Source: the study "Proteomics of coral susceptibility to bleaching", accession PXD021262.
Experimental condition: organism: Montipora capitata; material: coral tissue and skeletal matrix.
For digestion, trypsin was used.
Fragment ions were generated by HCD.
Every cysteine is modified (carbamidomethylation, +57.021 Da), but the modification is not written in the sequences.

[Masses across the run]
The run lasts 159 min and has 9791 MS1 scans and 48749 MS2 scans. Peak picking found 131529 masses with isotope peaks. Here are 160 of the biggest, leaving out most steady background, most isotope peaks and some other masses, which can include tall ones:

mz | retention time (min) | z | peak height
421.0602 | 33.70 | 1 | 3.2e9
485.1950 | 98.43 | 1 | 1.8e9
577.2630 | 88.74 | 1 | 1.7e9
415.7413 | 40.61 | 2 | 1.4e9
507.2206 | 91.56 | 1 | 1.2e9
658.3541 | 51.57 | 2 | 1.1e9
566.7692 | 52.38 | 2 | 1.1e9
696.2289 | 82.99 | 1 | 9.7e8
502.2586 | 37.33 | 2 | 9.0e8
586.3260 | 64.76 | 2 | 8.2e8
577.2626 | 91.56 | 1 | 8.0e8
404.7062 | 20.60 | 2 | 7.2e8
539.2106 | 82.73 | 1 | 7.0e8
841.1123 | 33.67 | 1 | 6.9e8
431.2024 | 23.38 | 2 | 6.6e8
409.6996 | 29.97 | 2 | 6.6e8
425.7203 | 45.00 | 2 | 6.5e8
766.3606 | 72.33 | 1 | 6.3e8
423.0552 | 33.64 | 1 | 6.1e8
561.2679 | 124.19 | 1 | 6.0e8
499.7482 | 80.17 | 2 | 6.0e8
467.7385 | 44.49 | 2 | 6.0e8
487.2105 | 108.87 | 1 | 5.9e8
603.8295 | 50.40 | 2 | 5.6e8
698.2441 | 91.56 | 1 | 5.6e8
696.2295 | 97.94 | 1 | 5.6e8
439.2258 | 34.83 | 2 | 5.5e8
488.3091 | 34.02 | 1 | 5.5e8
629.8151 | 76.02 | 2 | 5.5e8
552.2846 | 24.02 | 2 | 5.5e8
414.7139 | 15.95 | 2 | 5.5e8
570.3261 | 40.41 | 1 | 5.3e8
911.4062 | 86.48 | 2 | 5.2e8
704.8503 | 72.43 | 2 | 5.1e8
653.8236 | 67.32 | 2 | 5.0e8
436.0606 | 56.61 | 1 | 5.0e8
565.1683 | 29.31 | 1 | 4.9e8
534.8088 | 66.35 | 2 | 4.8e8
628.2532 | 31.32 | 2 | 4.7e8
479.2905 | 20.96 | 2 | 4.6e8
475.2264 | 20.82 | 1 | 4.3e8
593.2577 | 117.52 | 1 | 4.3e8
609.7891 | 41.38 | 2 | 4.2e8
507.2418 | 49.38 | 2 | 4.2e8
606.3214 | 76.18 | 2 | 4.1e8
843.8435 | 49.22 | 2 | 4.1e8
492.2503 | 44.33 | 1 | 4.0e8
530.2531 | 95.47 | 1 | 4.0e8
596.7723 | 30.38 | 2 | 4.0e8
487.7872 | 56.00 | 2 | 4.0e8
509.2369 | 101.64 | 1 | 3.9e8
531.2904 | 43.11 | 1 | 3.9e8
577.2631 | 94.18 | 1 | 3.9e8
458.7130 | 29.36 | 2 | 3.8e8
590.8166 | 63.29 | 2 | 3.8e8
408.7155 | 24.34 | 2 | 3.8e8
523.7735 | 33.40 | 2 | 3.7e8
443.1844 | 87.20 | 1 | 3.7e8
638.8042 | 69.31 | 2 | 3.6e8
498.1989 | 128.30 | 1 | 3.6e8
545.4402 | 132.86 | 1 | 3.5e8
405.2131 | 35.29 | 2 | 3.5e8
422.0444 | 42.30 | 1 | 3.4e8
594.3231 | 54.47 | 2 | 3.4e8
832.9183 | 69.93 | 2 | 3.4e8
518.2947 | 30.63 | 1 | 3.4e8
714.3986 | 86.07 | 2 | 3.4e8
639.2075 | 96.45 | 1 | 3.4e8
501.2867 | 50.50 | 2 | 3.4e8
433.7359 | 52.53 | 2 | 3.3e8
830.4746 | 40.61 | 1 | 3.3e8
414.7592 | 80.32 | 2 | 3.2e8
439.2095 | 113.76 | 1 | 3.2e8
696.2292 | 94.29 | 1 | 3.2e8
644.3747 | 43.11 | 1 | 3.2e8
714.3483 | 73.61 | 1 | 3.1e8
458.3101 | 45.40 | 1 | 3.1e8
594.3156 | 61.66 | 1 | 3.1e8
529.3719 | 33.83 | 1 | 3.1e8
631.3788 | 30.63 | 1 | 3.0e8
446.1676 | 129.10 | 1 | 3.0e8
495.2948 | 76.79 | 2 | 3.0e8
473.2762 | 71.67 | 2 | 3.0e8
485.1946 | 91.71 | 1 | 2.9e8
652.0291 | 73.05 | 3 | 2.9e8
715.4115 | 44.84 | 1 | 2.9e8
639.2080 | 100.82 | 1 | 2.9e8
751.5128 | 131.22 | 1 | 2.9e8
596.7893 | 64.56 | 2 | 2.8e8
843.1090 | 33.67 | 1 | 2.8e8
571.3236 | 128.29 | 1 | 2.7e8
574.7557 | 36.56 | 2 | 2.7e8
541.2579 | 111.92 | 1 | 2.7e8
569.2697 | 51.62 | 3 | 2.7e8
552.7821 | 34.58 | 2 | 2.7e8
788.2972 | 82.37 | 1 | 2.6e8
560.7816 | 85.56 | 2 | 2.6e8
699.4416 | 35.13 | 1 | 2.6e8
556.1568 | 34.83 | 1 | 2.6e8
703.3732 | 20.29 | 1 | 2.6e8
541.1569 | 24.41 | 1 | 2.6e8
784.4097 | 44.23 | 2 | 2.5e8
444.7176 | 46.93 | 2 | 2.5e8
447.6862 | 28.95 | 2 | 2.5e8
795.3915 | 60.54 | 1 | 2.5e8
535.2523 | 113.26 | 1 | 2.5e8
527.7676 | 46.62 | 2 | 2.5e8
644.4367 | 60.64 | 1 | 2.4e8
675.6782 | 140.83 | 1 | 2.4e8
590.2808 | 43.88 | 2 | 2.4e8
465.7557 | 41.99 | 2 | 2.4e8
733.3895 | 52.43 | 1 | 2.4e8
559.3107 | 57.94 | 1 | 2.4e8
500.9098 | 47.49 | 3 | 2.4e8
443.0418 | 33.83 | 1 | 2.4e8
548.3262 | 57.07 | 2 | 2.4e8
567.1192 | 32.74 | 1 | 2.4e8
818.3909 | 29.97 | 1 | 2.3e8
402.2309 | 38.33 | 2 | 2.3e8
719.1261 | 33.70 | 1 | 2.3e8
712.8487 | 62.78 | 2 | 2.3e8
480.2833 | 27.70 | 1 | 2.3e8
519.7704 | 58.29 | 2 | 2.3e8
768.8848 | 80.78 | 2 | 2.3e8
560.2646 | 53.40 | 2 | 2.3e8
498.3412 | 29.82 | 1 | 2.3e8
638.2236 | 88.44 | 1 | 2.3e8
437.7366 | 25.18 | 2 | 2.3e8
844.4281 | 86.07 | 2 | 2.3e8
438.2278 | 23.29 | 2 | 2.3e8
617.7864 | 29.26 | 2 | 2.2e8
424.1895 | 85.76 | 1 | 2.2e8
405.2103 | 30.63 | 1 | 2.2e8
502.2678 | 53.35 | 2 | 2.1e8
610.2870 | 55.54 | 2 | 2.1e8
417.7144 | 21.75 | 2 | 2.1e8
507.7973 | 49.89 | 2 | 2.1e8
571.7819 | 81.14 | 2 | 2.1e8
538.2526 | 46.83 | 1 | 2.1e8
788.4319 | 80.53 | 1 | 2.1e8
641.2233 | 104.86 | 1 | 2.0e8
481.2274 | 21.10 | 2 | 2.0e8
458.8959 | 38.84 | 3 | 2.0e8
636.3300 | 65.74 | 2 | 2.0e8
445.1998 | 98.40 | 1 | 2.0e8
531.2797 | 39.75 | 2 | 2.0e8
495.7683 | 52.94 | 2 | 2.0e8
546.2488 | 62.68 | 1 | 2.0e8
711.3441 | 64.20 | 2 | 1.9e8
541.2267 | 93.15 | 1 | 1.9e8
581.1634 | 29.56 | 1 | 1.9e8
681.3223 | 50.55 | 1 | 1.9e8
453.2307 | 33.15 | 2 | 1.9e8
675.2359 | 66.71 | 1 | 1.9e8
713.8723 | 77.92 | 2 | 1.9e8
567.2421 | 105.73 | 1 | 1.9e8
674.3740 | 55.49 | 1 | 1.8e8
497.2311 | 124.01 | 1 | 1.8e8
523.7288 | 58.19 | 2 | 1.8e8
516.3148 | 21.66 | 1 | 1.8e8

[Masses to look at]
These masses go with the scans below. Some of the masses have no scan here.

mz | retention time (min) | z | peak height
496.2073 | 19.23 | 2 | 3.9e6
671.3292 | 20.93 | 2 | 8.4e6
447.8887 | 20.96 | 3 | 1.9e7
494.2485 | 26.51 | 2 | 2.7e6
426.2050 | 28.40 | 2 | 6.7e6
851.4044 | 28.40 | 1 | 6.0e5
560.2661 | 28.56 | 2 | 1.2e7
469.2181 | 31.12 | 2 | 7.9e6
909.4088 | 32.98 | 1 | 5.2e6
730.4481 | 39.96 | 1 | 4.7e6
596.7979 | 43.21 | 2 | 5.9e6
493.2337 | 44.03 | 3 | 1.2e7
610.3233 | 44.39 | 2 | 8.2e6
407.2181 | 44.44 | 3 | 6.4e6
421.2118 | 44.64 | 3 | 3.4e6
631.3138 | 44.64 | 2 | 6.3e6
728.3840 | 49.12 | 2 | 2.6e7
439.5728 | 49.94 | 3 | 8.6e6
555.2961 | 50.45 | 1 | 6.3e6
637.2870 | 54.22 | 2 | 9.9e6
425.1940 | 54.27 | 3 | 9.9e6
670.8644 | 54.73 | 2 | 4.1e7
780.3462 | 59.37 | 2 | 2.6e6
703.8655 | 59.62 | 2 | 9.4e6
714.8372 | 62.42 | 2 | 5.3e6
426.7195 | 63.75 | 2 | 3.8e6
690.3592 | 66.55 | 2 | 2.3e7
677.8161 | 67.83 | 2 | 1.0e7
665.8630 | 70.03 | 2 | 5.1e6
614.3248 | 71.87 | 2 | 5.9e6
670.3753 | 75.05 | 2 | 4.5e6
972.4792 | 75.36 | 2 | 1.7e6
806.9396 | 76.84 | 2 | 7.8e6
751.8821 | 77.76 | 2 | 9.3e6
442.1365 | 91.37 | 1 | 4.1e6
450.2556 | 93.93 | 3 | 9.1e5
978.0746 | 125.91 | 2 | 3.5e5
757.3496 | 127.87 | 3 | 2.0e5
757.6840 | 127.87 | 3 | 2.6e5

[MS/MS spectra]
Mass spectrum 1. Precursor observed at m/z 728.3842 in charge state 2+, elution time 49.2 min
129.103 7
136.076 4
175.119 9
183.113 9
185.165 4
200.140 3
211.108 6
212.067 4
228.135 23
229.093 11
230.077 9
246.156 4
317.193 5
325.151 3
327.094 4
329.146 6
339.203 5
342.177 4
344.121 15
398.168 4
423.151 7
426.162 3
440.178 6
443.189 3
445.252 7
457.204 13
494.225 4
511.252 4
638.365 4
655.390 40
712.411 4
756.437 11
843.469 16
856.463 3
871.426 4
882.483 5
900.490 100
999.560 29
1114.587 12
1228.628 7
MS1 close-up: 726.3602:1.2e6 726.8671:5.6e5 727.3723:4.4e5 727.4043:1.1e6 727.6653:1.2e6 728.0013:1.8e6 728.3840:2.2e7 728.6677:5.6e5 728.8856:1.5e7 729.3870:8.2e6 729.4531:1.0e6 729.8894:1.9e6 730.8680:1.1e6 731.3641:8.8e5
Rank 1: LNNDVGSTPIQAAR 99%
Annotated peaks:
* 175.119 = y1+
* 246.156 = y2+
* 317.193 = y3+
* 445.252 = y4+
* 655.390 = y6+
* 756.437 = y7+
* 843.469 = y8+
* 900.490 = y9+
* 999.560 = y10+
* 1114.587 = y11+
* 1228.628 = y12+
* 228.135 = b2+
* 342.177 = b3+
* 457.204 = b4+
* 638.365 = y6-NH3+
* 882.483 = y9-H2O+
* 211.108 = b2-NH3+
* 325.151 = b3-NH3+
* 440.178 = b4-NH3+
* 200.140 = a2+
* 229.093 = NN internal
* 230.077 = ND internal
* 329.146 = NDV internal
* 339.203 = PIQ internal
* 344.121 = NND internal
* 443.189 = NNDV internal

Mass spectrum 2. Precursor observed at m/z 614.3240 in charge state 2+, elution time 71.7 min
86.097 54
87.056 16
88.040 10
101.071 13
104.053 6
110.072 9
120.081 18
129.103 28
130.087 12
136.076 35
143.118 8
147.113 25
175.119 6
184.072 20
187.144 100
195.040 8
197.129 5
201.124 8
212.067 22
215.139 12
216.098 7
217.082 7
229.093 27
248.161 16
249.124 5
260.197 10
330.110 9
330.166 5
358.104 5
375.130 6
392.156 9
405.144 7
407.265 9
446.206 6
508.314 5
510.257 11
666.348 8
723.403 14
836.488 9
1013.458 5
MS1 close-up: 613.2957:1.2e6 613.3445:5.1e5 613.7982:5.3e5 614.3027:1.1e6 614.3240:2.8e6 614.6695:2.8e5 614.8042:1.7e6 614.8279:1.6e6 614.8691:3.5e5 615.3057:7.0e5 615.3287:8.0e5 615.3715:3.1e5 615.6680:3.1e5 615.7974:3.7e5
Rank 1: NNYLNTTFIK 99%
Annotated peaks:
* 147.113 = y1+
* 260.197 = y2+
* 407.265 = y3+
* 508.314 = y4+
* 723.403 = y6+
* 836.488 = y7+
* 229.093 = b2+
* 392.156 = b3+
* 129.103 = y1-H2O+
* 130.087 = y1-NH3+
* 212.067 = b2-NH3+
* 375.130 = b3-NH3+
* 87.056 = a1+
* 216.098 = NT internal
* 249.124 = TF internal
* 86.097 = imm(L/I)
* 120.081 = imm(F)
* 136.076 = imm(Y)

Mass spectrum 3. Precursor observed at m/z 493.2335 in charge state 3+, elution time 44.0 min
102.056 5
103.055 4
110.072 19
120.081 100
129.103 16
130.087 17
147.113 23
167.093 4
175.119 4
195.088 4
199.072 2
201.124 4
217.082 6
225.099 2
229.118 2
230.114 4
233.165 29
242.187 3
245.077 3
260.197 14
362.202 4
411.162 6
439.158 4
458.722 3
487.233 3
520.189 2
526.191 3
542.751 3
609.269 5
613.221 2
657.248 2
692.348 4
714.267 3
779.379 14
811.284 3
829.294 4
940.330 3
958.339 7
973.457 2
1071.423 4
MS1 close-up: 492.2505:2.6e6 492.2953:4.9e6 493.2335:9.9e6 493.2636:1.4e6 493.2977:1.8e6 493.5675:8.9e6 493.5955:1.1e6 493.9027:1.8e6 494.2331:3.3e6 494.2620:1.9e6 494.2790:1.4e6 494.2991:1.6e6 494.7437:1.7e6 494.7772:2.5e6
Rank 1: no confident match

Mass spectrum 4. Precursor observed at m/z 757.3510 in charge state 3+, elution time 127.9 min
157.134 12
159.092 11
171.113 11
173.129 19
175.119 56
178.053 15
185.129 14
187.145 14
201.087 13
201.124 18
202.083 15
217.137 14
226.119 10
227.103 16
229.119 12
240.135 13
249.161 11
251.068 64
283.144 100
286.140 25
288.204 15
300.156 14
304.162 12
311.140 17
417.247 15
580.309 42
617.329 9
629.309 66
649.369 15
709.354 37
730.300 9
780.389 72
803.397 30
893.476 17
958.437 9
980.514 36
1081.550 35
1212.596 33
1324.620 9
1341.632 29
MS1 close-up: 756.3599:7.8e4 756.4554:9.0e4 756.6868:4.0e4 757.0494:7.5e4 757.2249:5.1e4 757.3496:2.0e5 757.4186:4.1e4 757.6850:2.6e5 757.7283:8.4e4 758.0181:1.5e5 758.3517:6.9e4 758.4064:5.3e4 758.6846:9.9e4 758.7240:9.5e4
Rank 1: FYSSNSDKEMTSLAEYIER 99%
Annotated peaks:
* 175.119 = y1+
* 304.162 = y2+
* 417.247 = y3+
* 580.309 = y4+
* 709.354 = y5+
* 780.389 = y6+
* 893.476 = y7+
* 980.514 = y8+
* 1081.550 = y9+
* 1212.596 = y10+
* 1341.632 = y11+
* 311.140 = b2+
* 1324.620 = y11-NH3+
* 283.144 = a2+
* 157.134 = LA-CO internal
* 173.129 = SL-CO internal
* 185.129 = LA internal
* 201.087 = AE internal
* 201.124 = SL internal
* 202.083 = SN internal

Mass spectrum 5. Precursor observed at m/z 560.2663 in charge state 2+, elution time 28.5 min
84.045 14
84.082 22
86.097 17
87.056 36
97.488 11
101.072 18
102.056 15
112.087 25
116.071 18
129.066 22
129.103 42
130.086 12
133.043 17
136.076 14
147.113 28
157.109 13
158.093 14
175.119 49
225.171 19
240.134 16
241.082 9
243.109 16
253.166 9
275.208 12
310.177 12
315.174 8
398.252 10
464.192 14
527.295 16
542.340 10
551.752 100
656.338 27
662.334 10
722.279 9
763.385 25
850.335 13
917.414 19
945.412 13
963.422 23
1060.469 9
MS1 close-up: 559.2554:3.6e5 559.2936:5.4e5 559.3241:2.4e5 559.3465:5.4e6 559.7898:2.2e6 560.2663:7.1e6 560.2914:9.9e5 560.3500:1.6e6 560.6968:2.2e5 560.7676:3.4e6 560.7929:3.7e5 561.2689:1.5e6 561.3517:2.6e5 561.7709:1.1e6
Rank 1: RLQEECER 99%
Annotated peaks:
* 175.119 = y1+
* 464.192 = y3+
* 722.279 = y5+
* 850.335 = y6+
* 963.422 = y7+
* 398.252 = b3+
* 527.295 = b4+
* 656.338 = b5+
* 945.412 = b7+
* 157.109 = y1-H2O+
* 158.093 = y1-NH3+
* 253.166 = b2-NH3+
* 917.414 = a7+
* 551.752 = precursor-NH3++
* 84.045 = imm(E-H2O)
* 86.097 = imm(L/I)
* 101.072 = imm(Q)
* 102.056 = imm(E)
* 112.087 = imm(R-NH3)
* 133.043 = imm(C(cam))

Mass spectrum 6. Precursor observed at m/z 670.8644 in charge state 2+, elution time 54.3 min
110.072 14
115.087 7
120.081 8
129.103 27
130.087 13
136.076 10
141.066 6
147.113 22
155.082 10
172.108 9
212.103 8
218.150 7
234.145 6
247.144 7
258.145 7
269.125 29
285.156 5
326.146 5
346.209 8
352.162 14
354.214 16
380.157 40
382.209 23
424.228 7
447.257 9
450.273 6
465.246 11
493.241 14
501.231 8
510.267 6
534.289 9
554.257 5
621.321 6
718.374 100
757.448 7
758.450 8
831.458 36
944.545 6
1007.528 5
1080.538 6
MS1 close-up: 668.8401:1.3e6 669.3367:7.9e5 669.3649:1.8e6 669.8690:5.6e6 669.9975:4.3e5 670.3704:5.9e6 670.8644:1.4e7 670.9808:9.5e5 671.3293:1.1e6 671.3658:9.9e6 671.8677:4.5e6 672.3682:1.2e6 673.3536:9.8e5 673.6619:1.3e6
Rank 1: AGPGNIIPSSTGAAK 99%
Annotated peaks:
* 147.113 = y1+
* 218.150 = y2+
* 346.209 = y4+
* 447.257 = y5+
* 534.289 = y6+
* 621.321 = y7+
* 718.374 = y8+
* 831.458 = y9+
* 944.545 = y10+
* 510.267 = b6+
* 129.103 = y1-H2O+
* 130.087 = y1-NH3+
* 380.157 = b5-NH3+
* 493.241 = b6-NH3+
* 155.082 = GP internal
* 212.103 = GPG internal
* 269.125 = PGN internal
* 285.156 = GNI internal
* 326.146 = GPGN internal
* 382.209 = PGNI internal
* 501.231 = PSSTGA internal

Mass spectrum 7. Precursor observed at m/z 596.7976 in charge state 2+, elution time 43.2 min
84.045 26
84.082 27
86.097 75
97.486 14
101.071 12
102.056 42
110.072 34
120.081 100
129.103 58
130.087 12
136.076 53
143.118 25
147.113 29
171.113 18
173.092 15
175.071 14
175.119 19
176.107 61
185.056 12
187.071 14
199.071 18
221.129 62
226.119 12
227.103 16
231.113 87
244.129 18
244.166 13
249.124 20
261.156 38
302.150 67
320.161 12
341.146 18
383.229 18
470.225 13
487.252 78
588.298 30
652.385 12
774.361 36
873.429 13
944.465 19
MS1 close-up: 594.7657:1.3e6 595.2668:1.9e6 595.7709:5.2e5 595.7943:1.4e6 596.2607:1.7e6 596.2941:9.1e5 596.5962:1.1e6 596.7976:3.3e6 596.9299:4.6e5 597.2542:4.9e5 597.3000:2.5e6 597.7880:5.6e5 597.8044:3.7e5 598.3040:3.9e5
Rank 1: FTAVADTPENK 99%
Annotated peaks:
* 147.113 = y1+
* 261.156 = y2+
* 487.252 = y4+
* 588.298 = y5+
* 774.361 = y7+
* 873.429 = y8+
* 944.465 = y9+
* 249.124 = b2+
* 320.161 = b3+
* 129.103 = y1-H2O+
* 130.087 = y1-NH3+
* 244.129 = y2-NH3+
* 470.225 = y4-NH3+
* 231.113 = b2-H2O+
* 302.150 = b3-H2O+
* 221.129 = a2+
* 143.118 = AV-CO internal
* 171.113 = AV internal
* 173.092 = TA internal
* 187.071 = AD internal
* 227.103 = PE internal
* 341.146 = PEN internal
* 84.045 = imm(E-H2O)
* 84.082 = imm(K-NH3)
* 102.056 = imm(E)
* 120.081 = imm(F)

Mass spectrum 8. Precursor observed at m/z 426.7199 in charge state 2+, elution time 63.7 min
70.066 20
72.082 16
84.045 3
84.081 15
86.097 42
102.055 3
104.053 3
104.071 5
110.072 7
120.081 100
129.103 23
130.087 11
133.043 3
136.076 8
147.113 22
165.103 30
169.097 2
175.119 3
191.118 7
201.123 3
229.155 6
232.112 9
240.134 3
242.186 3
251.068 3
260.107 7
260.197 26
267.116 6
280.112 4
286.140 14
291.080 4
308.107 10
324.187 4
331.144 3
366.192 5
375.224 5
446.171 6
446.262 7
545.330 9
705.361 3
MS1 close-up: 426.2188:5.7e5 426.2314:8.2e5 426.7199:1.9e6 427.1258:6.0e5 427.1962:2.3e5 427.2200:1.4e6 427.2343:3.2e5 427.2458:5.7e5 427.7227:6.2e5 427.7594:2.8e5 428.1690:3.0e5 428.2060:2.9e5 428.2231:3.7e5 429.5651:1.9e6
Rank 1: FCVADLK 99%
Annotated peaks:
* 147.113 = y1+
* 260.197 = y2+
* 375.224 = y3+
* 446.262 = y4+
* 545.330 = y5+
* 705.361 = y6+
* 308.107 = b2+
* 129.103 = y1-H2O+
* 130.087 = y1-NH3+
* 242.186 = y2-H2O+
* 280.112 = a2+
* 232.112 = CV-CO internal
* 260.107 = CV internal
* 286.140 = VAD internal
* 331.144 = CVA internal
* 446.171 = CVAD internal
* 72.082 = imm(V)
* 84.081 = imm(K-NH3)
* 86.097 = imm(L/I)
* 120.081 = imm(F)
* 133.043 = imm(C(cam))

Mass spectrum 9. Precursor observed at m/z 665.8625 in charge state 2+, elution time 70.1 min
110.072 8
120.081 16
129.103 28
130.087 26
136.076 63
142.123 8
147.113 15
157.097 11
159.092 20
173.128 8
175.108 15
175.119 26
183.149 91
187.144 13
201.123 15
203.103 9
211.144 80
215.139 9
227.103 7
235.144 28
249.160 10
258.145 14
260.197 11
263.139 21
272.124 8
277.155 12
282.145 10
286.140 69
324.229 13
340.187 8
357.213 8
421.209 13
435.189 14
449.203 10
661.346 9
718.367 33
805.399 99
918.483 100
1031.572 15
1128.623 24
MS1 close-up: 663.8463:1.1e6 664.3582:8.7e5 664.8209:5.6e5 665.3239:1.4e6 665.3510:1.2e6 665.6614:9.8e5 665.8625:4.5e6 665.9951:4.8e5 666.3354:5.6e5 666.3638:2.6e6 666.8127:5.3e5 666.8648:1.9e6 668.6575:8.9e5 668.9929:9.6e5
Rank 1: TTPIISGGMNALR 99%
Annotated peaks:
* 175.119 = y1+
* 661.346 = y6+
* 718.367 = y7+
* 805.399 = y8+
* 918.483 = y9+
* 1031.572 = y10+
* 1128.623 = y11+
* 203.103 = b2+
* 282.145 = b3-H2O+
* 175.108 = a2+
* 258.145 = ISG internal
* 324.229 = PII internal

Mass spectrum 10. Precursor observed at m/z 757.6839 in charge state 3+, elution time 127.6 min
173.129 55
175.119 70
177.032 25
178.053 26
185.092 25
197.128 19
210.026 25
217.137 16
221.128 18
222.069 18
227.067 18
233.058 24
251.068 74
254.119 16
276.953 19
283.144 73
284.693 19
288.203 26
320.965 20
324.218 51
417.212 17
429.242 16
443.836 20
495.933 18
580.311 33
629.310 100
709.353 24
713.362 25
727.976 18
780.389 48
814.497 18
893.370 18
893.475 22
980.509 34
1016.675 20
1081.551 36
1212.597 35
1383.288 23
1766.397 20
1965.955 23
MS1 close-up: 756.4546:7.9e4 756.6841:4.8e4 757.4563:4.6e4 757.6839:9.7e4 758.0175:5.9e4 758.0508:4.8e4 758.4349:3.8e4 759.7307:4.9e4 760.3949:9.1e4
Rank 1: FYSSNSDKEMTSLAEYIER with an M+1 precursor 90%
Annotated peaks:
* 175.119 = y1+
* 580.311 = y4+
* 709.353 = y5+
* 780.389 = y6+
* 893.475 = y7+
* 980.509 = y8+
* 1081.551 = y9+
* 1212.597 = y10+
* 283.144 = a2+

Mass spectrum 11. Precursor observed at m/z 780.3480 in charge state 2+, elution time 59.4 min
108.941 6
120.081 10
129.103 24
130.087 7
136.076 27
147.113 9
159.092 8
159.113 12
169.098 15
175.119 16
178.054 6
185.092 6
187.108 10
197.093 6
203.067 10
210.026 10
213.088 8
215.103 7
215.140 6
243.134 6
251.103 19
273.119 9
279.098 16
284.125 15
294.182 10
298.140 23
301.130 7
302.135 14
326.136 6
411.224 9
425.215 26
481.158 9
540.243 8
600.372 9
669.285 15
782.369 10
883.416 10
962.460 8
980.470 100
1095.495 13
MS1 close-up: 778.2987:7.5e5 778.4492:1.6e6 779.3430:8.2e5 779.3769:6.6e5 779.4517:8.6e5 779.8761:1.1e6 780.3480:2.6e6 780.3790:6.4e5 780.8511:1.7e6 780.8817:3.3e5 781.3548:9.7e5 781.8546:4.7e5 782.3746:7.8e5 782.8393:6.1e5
Rank 1: VSDYDPTIEDSYR 99%
Annotated peaks:
* 175.119 = y1+
* 425.215 = y3+
* 540.243 = y4+
* 669.285 = y5+
* 782.369 = y6+
* 883.416 = y7+
* 980.470 = y8+
* 1095.495 = y9+
* 187.108 = b2+
* 302.135 = b3+
* 962.460 = y8-H2O+
* 169.098 = b2-H2O+
* 284.125 = b3-H2O+
* 159.113 = a2+
* 185.092 = DP-CO internal
* 203.067 = SD internal
* 213.088 = DP internal
* 215.140 = TI internal
* 243.134 = IE internal
* 251.103 = SY internal
* 279.098 = DY internal
* 481.158 = SDYD internal
* 136.076 = imm(Y)

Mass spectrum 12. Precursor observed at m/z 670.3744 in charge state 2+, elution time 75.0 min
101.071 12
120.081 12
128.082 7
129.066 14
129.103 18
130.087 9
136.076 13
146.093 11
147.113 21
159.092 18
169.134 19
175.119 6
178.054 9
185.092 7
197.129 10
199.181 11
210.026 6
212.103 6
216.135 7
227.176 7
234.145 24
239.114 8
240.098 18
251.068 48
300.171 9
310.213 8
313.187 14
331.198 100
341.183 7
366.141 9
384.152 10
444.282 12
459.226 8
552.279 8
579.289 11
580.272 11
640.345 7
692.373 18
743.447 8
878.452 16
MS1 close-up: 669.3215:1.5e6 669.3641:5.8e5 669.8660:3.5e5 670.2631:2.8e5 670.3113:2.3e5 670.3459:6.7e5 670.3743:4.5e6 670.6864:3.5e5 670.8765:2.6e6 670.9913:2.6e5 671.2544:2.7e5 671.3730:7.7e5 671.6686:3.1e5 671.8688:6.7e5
Rank 1: QQSGPVIWIPSK 90%
Annotated peaks:
* 147.113 = y1+
* 234.145 = y2+
* 331.198 = y3+
* 444.282 = y4+
* 743.447 = y6+
* 129.103 = y1-H2O+
* 130.087 = y1-NH3+
* 216.135 = y2-H2O+
* 313.187 = y3-H2O+
* 239.114 = b2-H2O+
* 240.098 = b2-NH3+
* 384.152 = b4-NH3+
* 579.289 = b6-H2O+
* 580.272 = b6-NH3+
* 692.373 = b7-H2O+
* 878.452 = b8-H2O+
* 101.071 = a1+
* 169.134 = PV-CO internal
* 185.092 = PS internal
* 197.129 = PV internal
* 300.171 = IW internal
* 310.213 = PVI internal
* 341.183 = SGPV internal
* 159.092 = imm(W)

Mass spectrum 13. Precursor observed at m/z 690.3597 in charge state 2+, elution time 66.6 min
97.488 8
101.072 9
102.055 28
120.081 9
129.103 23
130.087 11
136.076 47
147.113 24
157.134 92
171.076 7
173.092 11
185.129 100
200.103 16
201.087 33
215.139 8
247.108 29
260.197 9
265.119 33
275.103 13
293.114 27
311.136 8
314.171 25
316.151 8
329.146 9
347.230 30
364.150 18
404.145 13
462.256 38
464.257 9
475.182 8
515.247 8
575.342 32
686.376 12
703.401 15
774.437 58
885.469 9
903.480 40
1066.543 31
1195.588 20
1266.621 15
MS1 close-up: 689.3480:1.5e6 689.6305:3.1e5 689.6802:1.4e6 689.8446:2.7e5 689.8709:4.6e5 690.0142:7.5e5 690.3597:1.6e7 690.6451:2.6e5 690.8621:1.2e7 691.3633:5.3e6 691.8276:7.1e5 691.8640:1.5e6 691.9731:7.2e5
Rank 1: IAEYEAQIDSLK 99%
Annotated peaks:
* 147.113 = y1+
* 260.197 = y2+
* 347.230 = y3+
* 462.256 = y4+
* 575.342 = y5+
* 703.401 = y6+
* 774.437 = y7+
* 903.480 = y8+
* 1066.543 = y9+
* 1195.588 = y10+
* 1266.621 = y11+
* 185.129 = b2+
* 314.171 = b3+
* 129.103 = y1-H2O+
* 130.087 = y1-NH3+
* 686.376 = y6-NH3+
* 885.469 = y8-H2O+
* 157.134 = a2+
* 173.092 = AE-CO internal
* 200.103 = AQ internal
* 201.087 = AE internal
* 265.119 = EY-CO internal
* 275.103 = EY-H2O internal
* 293.114 = EY internal
* 311.136 = EAQ-H2O internal
* 316.151 = IDS internal
* 329.146 = EAQ internal
* 364.150 = AEY internal
* 101.072 = imm(Q)
* 102.055 = imm(E)
* 136.076 = imm(Y)

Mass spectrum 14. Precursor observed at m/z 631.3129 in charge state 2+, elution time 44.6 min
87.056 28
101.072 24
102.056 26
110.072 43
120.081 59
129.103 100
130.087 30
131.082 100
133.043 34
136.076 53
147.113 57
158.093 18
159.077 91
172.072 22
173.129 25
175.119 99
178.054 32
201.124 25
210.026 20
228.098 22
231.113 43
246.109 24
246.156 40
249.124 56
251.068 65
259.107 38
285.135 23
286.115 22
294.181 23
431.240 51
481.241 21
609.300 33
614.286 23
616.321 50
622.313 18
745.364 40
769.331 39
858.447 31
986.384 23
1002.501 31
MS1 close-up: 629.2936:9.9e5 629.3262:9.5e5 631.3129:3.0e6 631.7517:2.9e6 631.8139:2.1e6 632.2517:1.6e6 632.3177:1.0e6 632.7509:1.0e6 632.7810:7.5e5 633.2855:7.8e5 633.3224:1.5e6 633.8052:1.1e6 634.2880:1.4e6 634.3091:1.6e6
Rank 1: SATGSLEGQHFK 99%
Annotated peaks:
* 147.113 = y1+
* 294.181 = y2+
* 431.240 = y3+
* 616.321 = y5+
* 745.364 = y6+
* 858.447 = y7+
* 1002.501 = y9+
* 159.077 = b2+
* 129.103 = y1-H2O+
* 130.087 = y1-NH3+
* 131.082 = a2+
* 622.313 = precursor-H2O++
* 228.098 = TGS-H2O internal
* 246.109 = TGS internal
* 101.072 = imm(Q)
* 102.056 = imm(E)
* 110.072 = imm(H)
* 120.081 = imm(F)

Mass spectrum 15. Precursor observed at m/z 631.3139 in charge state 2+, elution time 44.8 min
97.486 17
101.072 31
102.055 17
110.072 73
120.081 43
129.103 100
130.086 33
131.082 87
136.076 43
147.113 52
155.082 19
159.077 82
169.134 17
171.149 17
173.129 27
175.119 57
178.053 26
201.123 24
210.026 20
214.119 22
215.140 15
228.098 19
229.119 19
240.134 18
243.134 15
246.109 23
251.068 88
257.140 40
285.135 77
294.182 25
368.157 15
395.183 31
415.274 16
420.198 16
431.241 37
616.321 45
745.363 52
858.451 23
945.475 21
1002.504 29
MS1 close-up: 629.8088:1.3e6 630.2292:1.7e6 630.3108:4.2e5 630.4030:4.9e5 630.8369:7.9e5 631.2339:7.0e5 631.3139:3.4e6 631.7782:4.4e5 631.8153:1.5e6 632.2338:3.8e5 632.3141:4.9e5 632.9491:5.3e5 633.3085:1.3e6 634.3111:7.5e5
Same precursor as scan 14 and at about the same time. Recurring here: scan 14's b2+, y1+, y2+, y3+, y5+, y6+, y7+ and y9+.
Rank 1: SATGSLEGQHFK 99%
Annotated peaks:
* 147.113 = y1+
* 294.182 = y2+
* 431.241 = y3+
* 616.321 = y5+
* 745.363 = y6+
* 858.451 = y7+
* 945.475 = y8+
* 1002.504 = y9+
* 159.077 = b2+
* 129.103 = y1-H2O+
* 130.086 = y1-NH3+
* 131.082 = a2+
* 173.129 = SL-CO internal
* 201.123 = SL internal
* 215.140 = LE-CO internal
* 228.098 = TGS-H2O internal
* 243.134 = LE internal
* 246.109 = TGS internal
* 257.140 = HF-CO internal
* 285.135 = HF internal
* 101.072 = imm(Q)
* 102.055 = imm(E)
* 110.072 = imm(H)
* 120.081 = imm(F)

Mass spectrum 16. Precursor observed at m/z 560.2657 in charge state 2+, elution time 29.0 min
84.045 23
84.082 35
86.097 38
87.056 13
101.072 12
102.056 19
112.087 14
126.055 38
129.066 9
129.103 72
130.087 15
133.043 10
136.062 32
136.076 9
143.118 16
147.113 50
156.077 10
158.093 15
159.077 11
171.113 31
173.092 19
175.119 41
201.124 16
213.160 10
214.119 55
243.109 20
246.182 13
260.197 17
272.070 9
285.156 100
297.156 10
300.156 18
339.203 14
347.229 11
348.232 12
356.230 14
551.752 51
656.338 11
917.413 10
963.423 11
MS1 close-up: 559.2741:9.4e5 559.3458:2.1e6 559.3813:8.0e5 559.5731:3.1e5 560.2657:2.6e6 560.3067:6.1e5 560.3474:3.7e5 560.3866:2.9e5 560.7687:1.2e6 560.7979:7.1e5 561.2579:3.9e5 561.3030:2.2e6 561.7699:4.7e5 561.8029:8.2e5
Same precursor as scan 5 and at about the same time. The peaks in common include scan 5's b5+, y1+ and y7+.
Rank 1: RLQEECER 65%
Annotated peaks:
* 175.119 = y1+
* 963.423 = y7+
* 656.338 = b5+
* 158.093 = y1-NH3+
* 551.752 = precursor-NH3++
* 84.045 = imm(E-H2O)
* 86.097 = imm(L/I)
* 101.072 = imm(Q)
* 102.056 = imm(E)
* 112.087 = imm(R-NH3)
* 133.043 = imm(C(cam))

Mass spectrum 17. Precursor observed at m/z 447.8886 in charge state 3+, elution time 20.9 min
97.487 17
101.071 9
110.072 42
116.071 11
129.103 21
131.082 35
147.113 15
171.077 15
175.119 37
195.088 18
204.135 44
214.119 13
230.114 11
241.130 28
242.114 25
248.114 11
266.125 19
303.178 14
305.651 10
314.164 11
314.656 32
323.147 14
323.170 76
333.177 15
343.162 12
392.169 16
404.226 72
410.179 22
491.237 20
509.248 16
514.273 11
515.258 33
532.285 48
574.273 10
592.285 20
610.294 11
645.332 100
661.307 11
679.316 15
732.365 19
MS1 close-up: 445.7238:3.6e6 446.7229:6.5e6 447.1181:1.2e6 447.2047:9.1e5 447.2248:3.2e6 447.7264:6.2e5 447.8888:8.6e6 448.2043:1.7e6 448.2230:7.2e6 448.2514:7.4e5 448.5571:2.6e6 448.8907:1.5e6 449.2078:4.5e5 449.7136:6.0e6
Rank 1: AGHGSVTSP[Oxidation]QTQR 90%
Annotated peaks:
* 175.119 = y1+
* 303.178 = y2+
* 404.226 = y3+
* 532.285 = y4+
* 645.332 = y5+
* 323.170 = y5++
* 732.365 = y6+
* 266.125 = b3+
* 323.147 = b4+
* 410.179 = b5+
* 509.248 = b6+
* 610.294 = b7+
* 305.651 = b7++
* 514.273 = y4-H2O+
* 515.258 = y4-NH3+
* 314.164 = y5-H2O++
* 314.656 = y5-NH3++
* 248.114 = b3-H2O+
* 392.169 = b5-H2O+
* 491.237 = b6-H2O+
* 592.285 = b7-H2O+
* 679.316 = b8-H2O+
* 101.071 = a2+
* 195.088 = GH internal
* 214.119 = P[Oxidation]Q-CO internal
* 230.114 = QT internal
* 242.114 = P[Oxidation]Q internal
* 343.162 = P[Oxidation]QT internal
* 110.072 = imm(H)

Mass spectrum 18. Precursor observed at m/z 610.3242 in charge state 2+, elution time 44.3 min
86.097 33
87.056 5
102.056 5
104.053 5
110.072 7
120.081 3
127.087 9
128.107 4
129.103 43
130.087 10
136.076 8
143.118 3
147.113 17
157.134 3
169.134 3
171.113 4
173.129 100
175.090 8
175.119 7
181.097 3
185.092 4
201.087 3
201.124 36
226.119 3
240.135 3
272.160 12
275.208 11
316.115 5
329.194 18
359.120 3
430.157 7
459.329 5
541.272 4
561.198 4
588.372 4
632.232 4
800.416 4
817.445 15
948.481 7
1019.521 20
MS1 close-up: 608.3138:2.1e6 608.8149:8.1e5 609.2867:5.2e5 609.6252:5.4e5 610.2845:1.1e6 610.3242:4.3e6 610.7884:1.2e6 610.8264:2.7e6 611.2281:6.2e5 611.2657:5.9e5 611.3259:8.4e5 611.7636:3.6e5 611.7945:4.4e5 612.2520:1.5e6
Rank 1: SIAMNDEAIKK 99%
Annotated peaks:
* 147.113 = y1+
* 275.208 = y2+
* 459.329 = y4+
* 588.372 = y5+
* 817.445 = y7+
* 948.481 = y8+
* 1019.521 = y9+
* 201.124 = b2+
* 272.160 = b3+
* 129.103 = y1-H2O+
* 130.087 = y1-NH3+
* 800.416 = y7-NH3+
* 173.129 = a2+
* 201.087 = EA internal
* 316.115 = DEA internal
* 359.120 = NDE internal
* 430.157 = NDEA internal
* 86.097 = imm(L/I)
* 87.056 = imm(N)
* 102.056 = imm(E)
* 104.053 = imm(M)

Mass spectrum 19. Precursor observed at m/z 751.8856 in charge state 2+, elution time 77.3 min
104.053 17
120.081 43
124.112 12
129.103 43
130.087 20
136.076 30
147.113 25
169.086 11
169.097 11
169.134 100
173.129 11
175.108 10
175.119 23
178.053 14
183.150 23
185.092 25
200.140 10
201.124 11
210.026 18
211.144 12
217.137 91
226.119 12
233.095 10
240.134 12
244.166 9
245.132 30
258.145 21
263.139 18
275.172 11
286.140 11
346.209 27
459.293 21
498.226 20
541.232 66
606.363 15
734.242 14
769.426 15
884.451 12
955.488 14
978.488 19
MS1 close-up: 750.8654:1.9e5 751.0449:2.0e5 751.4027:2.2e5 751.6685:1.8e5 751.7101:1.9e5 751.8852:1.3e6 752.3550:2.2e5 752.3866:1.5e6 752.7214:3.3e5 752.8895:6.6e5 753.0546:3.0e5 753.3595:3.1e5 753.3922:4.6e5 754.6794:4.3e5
Rank 1: IMTTTADYFLAQK 99%
Annotated peaks:
* 147.113 = y1+
* 275.172 = y2+
* 346.209 = y3+
* 459.293 = y4+
* 606.363 = y5+
* 769.426 = y6+
* 884.451 = y7+
* 955.488 = y8+
* 245.132 = b2+
* 129.103 = y1-H2O+
* 130.087 = y1-NH3+
* 258.145 = y2-NH3+
* 217.137 = a2+
* 233.095 = MT internal
* 104.053 = imm(M)
* 120.081 = imm(F)
* 136.076 = imm(Y)

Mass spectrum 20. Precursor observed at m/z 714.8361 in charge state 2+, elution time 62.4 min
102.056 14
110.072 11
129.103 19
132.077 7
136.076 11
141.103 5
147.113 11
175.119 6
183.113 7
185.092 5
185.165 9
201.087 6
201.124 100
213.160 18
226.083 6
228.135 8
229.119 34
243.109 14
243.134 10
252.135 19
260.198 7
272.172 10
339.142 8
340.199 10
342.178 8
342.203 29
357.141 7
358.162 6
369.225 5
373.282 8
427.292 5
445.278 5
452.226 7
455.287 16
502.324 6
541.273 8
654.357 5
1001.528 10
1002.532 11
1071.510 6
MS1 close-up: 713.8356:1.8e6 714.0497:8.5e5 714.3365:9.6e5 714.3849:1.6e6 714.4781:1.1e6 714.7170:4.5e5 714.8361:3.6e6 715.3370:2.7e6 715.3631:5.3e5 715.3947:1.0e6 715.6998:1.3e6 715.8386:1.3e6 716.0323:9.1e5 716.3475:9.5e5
Rank 1: DLESSNELSNHLA 85%
Annotated peaks:
* 340.199 = y3+
* 541.273 = y5+
* 654.357 = y6+
* 1071.510 = y10+
* 229.119 = b2+
* 358.162 = b3+
* 201.124 = a2+
* 339.142 = SNH internal
* 452.226 = LSNH internal
* 102.056 = imm(E)
* 110.072 = imm(H)

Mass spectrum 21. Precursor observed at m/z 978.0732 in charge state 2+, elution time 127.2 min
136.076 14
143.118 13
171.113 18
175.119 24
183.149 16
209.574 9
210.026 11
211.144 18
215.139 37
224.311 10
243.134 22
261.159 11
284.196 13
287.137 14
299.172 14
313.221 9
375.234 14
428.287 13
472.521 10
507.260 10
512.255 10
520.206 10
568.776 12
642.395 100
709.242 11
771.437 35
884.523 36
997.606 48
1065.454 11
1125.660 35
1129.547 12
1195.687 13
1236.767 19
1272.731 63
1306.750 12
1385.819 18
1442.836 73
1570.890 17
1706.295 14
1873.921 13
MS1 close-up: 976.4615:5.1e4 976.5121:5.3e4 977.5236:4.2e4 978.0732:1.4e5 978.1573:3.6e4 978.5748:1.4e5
Rank 1: GLITQGLFQLLEPAVTVR 99%
Annotated peaks:
* 175.119 = y1+
* 375.234 = y3+
* 642.395 = y6+
* 771.437 = y7+
* 884.523 = y8+
* 997.606 = y9+
* 1125.660 = y10+
* 1272.731 = y11+
* 1385.819 = y12+
* 1442.836 = y13+
* 1570.890 = y14+
* 171.113 = b2+
* 284.196 = b3+
* 143.118 = a2+
* 215.139 = IT internal
* 243.134 = LE internal
* 261.159 = LF internal
* 287.137 = TQG internal
* 299.172 = QGL internal

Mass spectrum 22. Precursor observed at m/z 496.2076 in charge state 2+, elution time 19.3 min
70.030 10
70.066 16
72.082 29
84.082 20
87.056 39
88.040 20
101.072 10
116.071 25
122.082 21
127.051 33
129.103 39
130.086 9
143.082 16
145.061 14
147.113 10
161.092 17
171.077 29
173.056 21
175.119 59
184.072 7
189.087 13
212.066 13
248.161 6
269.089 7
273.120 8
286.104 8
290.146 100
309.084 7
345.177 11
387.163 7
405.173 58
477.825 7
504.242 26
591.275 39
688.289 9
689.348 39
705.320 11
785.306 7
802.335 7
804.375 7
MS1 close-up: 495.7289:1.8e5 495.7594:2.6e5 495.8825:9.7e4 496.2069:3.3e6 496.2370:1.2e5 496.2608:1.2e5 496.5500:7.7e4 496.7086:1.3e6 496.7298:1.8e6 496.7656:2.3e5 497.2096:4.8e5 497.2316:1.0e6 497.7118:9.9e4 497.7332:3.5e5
Rank 1: GDNNSVDDR 99%
Annotated peaks:
* 175.119 = y1+
* 290.146 = y2+
* 405.173 = y3+
* 504.242 = y4+
* 591.275 = y5+
* 705.320 = y6+
* 173.056 = b2+
* 273.120 = y2-NH3+
* 387.163 = y3-H2O+
* 688.289 = y6-NH3+
* 802.335 = y7-NH3+
* 269.089 = b3-H2O+
* 145.061 = a2+
* 72.082 = imm(V)
* 87.056 = imm(N)
* 88.040 = imm(D)

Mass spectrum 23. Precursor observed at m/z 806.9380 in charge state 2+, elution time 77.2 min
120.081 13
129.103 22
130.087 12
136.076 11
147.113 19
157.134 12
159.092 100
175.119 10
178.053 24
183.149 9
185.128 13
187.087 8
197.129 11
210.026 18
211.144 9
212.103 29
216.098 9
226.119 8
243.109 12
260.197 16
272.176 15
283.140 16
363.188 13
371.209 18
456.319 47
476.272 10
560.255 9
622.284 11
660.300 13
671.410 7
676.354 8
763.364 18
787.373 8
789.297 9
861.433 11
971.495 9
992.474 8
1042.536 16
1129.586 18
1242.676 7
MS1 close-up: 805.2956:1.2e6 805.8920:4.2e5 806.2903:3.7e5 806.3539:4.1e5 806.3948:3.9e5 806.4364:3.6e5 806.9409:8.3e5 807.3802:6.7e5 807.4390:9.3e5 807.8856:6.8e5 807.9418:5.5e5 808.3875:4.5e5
Rank 1: ALWLSENQSQPVLK 95%
Annotated peaks:
* 147.113 = y1+
* 260.197 = y2+
* 456.319 = y4+
* 671.410 = y6+
* 1129.586 = y10+
* 1242.676 = y11+
* 185.128 = b2+
* 371.209 = b3+
* 129.103 = y1-H2O+
* 130.087 = y1-NH3+
* 157.134 = a2+
* 197.129 = PV internal
* 216.098 = QS internal
* 226.119 = QP internal
* 243.109 = NQ internal
* 159.092 = imm(W)

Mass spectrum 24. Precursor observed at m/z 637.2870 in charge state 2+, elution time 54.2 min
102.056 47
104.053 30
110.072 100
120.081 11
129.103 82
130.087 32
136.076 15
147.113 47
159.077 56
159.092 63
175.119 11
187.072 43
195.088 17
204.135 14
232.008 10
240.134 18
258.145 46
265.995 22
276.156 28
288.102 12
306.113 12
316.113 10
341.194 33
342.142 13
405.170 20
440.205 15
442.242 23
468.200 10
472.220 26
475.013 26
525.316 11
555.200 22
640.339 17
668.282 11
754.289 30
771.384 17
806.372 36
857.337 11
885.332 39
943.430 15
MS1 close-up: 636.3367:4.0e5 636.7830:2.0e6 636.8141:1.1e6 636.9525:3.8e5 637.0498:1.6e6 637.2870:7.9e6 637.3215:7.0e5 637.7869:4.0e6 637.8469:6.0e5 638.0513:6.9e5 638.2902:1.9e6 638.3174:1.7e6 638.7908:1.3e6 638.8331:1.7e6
Rank 1: DAEDAMDALHGK with an M+1 precursor 90%
Annotated peaks:
* 147.113 = y1+
* 204.135 = y2+
* 341.194 = y3+
* 525.316 = y5+
* 640.339 = y6+
* 771.384 = y7+
* 187.072 = b2+
* 316.113 = b3+
* 129.103 = y1-H2O+
* 130.087 = y1-NH3+
* 159.077 = a2+
* 102.056 = imm(E)
* 104.053 = imm(M)
* 110.072 = imm(H)

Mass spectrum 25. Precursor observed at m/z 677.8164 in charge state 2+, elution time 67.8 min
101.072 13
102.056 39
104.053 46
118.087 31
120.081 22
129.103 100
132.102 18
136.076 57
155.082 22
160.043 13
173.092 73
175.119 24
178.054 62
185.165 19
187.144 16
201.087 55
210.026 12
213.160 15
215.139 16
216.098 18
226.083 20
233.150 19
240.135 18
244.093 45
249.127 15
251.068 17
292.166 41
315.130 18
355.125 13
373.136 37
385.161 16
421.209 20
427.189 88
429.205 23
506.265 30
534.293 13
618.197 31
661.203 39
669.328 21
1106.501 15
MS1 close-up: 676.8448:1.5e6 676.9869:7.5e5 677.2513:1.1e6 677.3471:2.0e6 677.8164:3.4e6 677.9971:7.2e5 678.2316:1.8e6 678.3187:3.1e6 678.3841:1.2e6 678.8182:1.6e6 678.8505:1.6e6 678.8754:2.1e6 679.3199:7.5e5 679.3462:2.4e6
Rank 1: AENEEIYKEMV 99%
Annotated peaks:
* 118.087 = y1+
* 249.127 = y2+
* 506.265 = y4+
* 669.328 = y5+
* 201.087 = b2+
* 315.130 = b3+
* 1106.501 = b9+
* 173.092 = a2+
* 355.125 = ENE-H2O internal
* 373.136 = ENE internal
* 421.209 = YKE internal
* 534.293 = EIYK internal
* 102.056 = imm(E)
* 104.053 = imm(M)
* 136.076 = imm(Y)

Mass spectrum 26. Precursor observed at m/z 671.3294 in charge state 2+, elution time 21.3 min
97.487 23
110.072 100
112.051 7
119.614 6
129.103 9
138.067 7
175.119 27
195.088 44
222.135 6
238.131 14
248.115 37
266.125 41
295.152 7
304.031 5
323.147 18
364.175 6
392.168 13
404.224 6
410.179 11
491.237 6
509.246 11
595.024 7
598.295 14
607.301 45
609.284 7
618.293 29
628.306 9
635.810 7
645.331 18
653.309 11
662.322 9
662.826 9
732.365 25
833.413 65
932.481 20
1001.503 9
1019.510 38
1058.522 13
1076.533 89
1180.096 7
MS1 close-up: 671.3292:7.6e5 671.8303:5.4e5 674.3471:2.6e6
Same neutral mass as scan 17, in a different charge state and at about the same time. The peaks in common include that scan's b3+, b4+, b5+, b6+, y1+, y3+, y5+ and y6+.
Rank 1: AGHGSVTSP[Oxidation]QTQR 75%
Annotated peaks:
* 175.119 = y1+
* 404.224 = y3+
* 645.331 = y5+
* 732.365 = y6+
* 833.413 = y7+
* 932.481 = y8+
* 1019.510 = y9+
* 1076.533 = y10+
* 607.301 = y11++
* 635.810 = y12++
* 266.125 = b3+
* 323.147 = b4+
* 410.179 = b5+
* 509.246 = b6+
* 628.306 = y5-NH3+
* 1001.503 = y9-H2O+
* 1058.522 = y10-H2O+
* 598.295 = y11-H2O++
* 248.115 = b3-H2O+
* 392.168 = b5-H2O+
* 491.237 = b6-H2O+
* 238.131 = a3+
* 295.152 = a4+
* 662.322 = precursor-H2O++
* 195.088 = GH internal
* 110.072 = imm(H)
* 662.826 = precursor-H2O++ M+1

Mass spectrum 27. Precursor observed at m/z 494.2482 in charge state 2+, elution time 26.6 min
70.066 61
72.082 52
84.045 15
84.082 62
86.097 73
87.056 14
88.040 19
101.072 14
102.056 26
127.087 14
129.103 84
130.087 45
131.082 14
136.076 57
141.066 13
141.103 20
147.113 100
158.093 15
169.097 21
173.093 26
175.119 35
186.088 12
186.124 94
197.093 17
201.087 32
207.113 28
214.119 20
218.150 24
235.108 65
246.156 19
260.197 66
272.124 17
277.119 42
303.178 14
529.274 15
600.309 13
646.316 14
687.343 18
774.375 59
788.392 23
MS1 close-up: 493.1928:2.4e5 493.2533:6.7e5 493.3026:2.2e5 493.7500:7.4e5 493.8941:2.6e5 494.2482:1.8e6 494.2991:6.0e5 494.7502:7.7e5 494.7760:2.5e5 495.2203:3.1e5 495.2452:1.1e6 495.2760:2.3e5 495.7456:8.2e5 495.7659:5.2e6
Rank 1: NVSSAGPEAR 99%
Annotated peaks:
* 175.119 = y1+
* 246.156 = y2+
* 529.274 = y5+
* 600.309 = y6+
* 687.343 = y7+
* 774.375 = y8+
* 214.119 = b2+
* 158.093 = y1-NH3+
* 197.093 = b2-NH3+
* 87.056 = a1+
* 186.124 = a2+
* 70.066 = imm(P)
* 72.082 = imm(V)
* 84.045 = imm(E-H2O)
* 102.056 = imm(E)

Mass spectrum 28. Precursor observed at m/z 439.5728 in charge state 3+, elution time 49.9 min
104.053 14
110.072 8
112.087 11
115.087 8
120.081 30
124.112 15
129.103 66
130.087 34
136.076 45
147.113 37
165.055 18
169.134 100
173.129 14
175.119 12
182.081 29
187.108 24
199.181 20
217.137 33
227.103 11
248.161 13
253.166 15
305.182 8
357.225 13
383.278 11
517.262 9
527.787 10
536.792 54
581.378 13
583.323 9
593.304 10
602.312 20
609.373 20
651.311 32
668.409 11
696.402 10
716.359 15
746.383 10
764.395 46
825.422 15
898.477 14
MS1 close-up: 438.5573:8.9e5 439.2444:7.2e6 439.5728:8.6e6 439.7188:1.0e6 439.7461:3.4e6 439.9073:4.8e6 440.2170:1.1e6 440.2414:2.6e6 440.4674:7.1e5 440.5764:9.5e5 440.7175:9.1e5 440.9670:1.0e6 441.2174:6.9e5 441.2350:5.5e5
Rank 1: LMSLRPE[Methyl]GSGGAK 35%
Annotated peaks:
* 147.113 = y1+
* 716.359 = y8+
* 536.792 = y11++
* 602.312 = y12++
* 898.477 = b8+
* 129.103 = y1-H2O+
* 130.087 = y1-NH3+
* 527.787 = y11-H2O++
* 593.304 = y12-H2O++
* 217.137 = a2+
* 357.225 = SLR internal
* 104.053 = imm(M)
* 112.087 = imm(R-NH3)

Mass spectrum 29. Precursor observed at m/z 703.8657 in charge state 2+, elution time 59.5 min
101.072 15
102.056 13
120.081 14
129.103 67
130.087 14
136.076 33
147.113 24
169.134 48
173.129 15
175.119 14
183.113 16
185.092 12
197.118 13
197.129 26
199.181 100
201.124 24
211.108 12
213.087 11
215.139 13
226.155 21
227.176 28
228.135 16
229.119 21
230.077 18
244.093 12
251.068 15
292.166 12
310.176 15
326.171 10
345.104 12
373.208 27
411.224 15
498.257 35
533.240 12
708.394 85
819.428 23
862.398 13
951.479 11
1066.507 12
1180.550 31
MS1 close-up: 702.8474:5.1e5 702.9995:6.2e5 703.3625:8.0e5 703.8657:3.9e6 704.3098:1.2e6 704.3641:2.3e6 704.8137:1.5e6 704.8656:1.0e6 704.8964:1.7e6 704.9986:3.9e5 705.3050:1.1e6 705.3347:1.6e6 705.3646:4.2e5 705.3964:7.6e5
Rank 1: ILNDDQPLSTYK 99%
Annotated peaks:
* 147.113 = y1+
* 310.176 = y2+
* 411.224 = y3+
* 498.257 = y4+
* 708.394 = y6+
* 951.479 = y8+
* 1066.507 = y9+
* 1180.550 = y10+
* 227.176 = b2+
* 129.103 = y1-H2O+
* 130.087 = y1-NH3+
* 292.166 = y2-H2O+
* 819.428 = y7-NH3+
* 199.181 = a2+
* 173.129 = LS-CO internal
* 183.113 = LS-H2O internal
* 201.124 = LS internal
* 228.135 = LN internal
* 230.077 = ND internal
* 244.093 = DQ internal
* 345.104 = NDD internal
* 101.072 = imm(Q)
* 136.076 = imm(Y)

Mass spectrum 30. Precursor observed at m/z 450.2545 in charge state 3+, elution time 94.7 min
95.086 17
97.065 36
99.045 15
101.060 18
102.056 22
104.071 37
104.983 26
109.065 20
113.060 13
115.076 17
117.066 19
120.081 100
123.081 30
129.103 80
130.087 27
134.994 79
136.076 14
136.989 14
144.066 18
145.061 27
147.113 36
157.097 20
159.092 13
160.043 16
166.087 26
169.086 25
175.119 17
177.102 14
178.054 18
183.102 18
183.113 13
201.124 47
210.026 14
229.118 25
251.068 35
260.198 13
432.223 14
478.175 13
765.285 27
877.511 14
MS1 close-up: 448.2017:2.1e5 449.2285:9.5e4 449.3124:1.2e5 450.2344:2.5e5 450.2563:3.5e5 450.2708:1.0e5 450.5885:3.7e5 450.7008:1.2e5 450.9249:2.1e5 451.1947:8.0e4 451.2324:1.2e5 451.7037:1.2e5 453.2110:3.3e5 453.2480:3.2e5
Rank 1: SGVEVFNKDLLK 75%
Annotated peaks:
* 147.113 = y1+
* 260.198 = y2+
* 877.511 = y7+
* 145.061 = b2+
* 129.103 = y1-H2O+
* 130.087 = y1-NH3+
* 117.066 = a2+
* 102.056 = imm(E)
* 120.081 = imm(F)

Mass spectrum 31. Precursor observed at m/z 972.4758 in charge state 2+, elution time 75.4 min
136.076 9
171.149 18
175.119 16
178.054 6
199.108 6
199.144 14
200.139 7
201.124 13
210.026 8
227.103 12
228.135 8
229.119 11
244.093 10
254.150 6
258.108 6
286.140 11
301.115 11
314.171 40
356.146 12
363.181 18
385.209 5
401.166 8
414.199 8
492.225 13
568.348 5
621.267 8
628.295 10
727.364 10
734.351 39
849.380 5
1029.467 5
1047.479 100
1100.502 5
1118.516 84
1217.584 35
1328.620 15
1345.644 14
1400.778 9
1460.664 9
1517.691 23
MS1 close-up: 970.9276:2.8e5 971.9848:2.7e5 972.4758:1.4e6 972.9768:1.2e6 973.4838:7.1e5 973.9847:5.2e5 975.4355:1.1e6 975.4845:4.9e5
Rank 1: VVDLGDQVAPTDIEEGMR 99%
Annotated peaks:
* 175.119 = y1+
* 363.181 = y3+
* 492.225 = y4+
* 621.267 = y5+
* 734.351 = y6+
* 849.380 = y7+
* 1047.479 = y9+
* 1118.516 = y10+
* 1217.584 = y11+
* 1345.644 = y12+
* 1460.664 = y13+
* 1517.691 = y14+
* 199.144 = b2+
* 314.171 = b3+
* 727.364 = b7+
* 1029.467 = y9-H2O+
* 1100.502 = y10-H2O+
* 1328.620 = y12-NH3+
* 171.149 = a2+
* 199.108 = PT internal
* 200.139 = QV-CO internal
* 201.124 = DL-CO internal
* 228.135 = QV internal
* 229.119 = DL internal
* 244.093 = DQ internal
* 286.140 = DLG internal
* 301.115 = GDQ internal
* 385.209 = VDLG internal
* 401.166 = DLGD internal
* 414.199 = LGDQ internal

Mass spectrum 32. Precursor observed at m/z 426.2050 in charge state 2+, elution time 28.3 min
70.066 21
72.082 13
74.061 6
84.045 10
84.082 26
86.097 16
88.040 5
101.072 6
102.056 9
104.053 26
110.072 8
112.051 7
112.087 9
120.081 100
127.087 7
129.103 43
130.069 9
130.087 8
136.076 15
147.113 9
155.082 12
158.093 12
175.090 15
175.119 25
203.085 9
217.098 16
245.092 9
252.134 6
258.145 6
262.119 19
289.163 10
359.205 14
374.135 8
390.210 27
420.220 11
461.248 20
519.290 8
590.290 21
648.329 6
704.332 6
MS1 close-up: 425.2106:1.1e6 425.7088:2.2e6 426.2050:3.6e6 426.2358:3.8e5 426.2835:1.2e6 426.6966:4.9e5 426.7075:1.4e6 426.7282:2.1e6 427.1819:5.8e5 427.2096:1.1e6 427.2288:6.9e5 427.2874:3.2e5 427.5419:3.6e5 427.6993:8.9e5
Rank 1: FNEATGGR 99%
Annotated peaks:
* 175.119 = y1+
* 289.163 = y3+
* 390.210 = y4+
* 461.248 = y5+
* 590.290 = y6+
* 704.332 = y7+
* 262.119 = b2+
* 158.093 = y1-NH3+
* 245.092 = b2-NH3+
* 374.135 = b3-NH3+
* 74.061 = imm(T)
* 84.045 = imm(E-H2O)
* 102.056 = imm(E)
* 112.087 = imm(R-NH3)
* 120.081 = imm(F)

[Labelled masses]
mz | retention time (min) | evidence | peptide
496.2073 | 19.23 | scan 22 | GDNNSVDDR
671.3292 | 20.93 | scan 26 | AGHGSVTSP[Oxidation]QTQR (uncertain)
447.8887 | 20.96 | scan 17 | AGHGSVTSP[Oxidation]QTQR
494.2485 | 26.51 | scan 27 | NVSSAGPEAR
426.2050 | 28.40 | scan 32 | FNEATGGR
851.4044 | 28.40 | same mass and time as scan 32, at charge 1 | FNEATGGR
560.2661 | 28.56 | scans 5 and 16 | RLQEECER
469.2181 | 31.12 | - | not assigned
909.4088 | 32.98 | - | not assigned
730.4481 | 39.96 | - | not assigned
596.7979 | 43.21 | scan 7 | FTAVADTPENK
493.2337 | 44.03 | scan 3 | not assigned
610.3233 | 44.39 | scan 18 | SIAMNDEAIKK
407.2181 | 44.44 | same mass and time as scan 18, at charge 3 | SIAMNDEAIKK
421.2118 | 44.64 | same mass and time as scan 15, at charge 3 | SATGSLEGQHFK
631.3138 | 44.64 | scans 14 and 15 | SATGSLEGQHFK
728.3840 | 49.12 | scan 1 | LNNDVGSTPIQAAR
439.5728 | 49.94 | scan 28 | LMSLRPE[Methyl]GSGGAK (only a guess)
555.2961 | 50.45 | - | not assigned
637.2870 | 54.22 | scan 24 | DAEDAMDALHGK with an M+1 precursor
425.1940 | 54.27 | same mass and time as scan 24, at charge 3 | DAEDAMDALHGK with an M+1 precursor
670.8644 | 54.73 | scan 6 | AGPGNIIPSSTGAAK
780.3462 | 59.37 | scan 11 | VSDYDPTIEDSYR
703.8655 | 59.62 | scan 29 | ILNDDQPLSTYK
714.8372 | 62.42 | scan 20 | DLESSNELSNHLA
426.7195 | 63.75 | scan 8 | FCVADLK
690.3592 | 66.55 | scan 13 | IAEYEAQIDSLK
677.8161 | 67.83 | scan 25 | AENEEIYKEMV
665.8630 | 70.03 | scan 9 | TTPIISGGMNALR
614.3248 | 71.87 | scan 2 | NNYLNTTFIK
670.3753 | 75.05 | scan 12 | QQSGPVIWIPSK
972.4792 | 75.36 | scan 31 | VVDLGDQVAPTDIEEGMR
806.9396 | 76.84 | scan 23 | ALWLSENQSQPVLK
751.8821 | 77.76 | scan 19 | IMTTTADYFLAQK
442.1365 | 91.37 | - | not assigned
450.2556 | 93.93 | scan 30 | SGVEVFNKDLLK (uncertain)
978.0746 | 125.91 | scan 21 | GLITQGLFQLLEPAVTVR
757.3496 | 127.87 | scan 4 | FYSSNSDKEMTSLAEYIER
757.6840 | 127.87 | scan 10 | FYSSNSDKEMTSLAEYIER with an M+1 precursor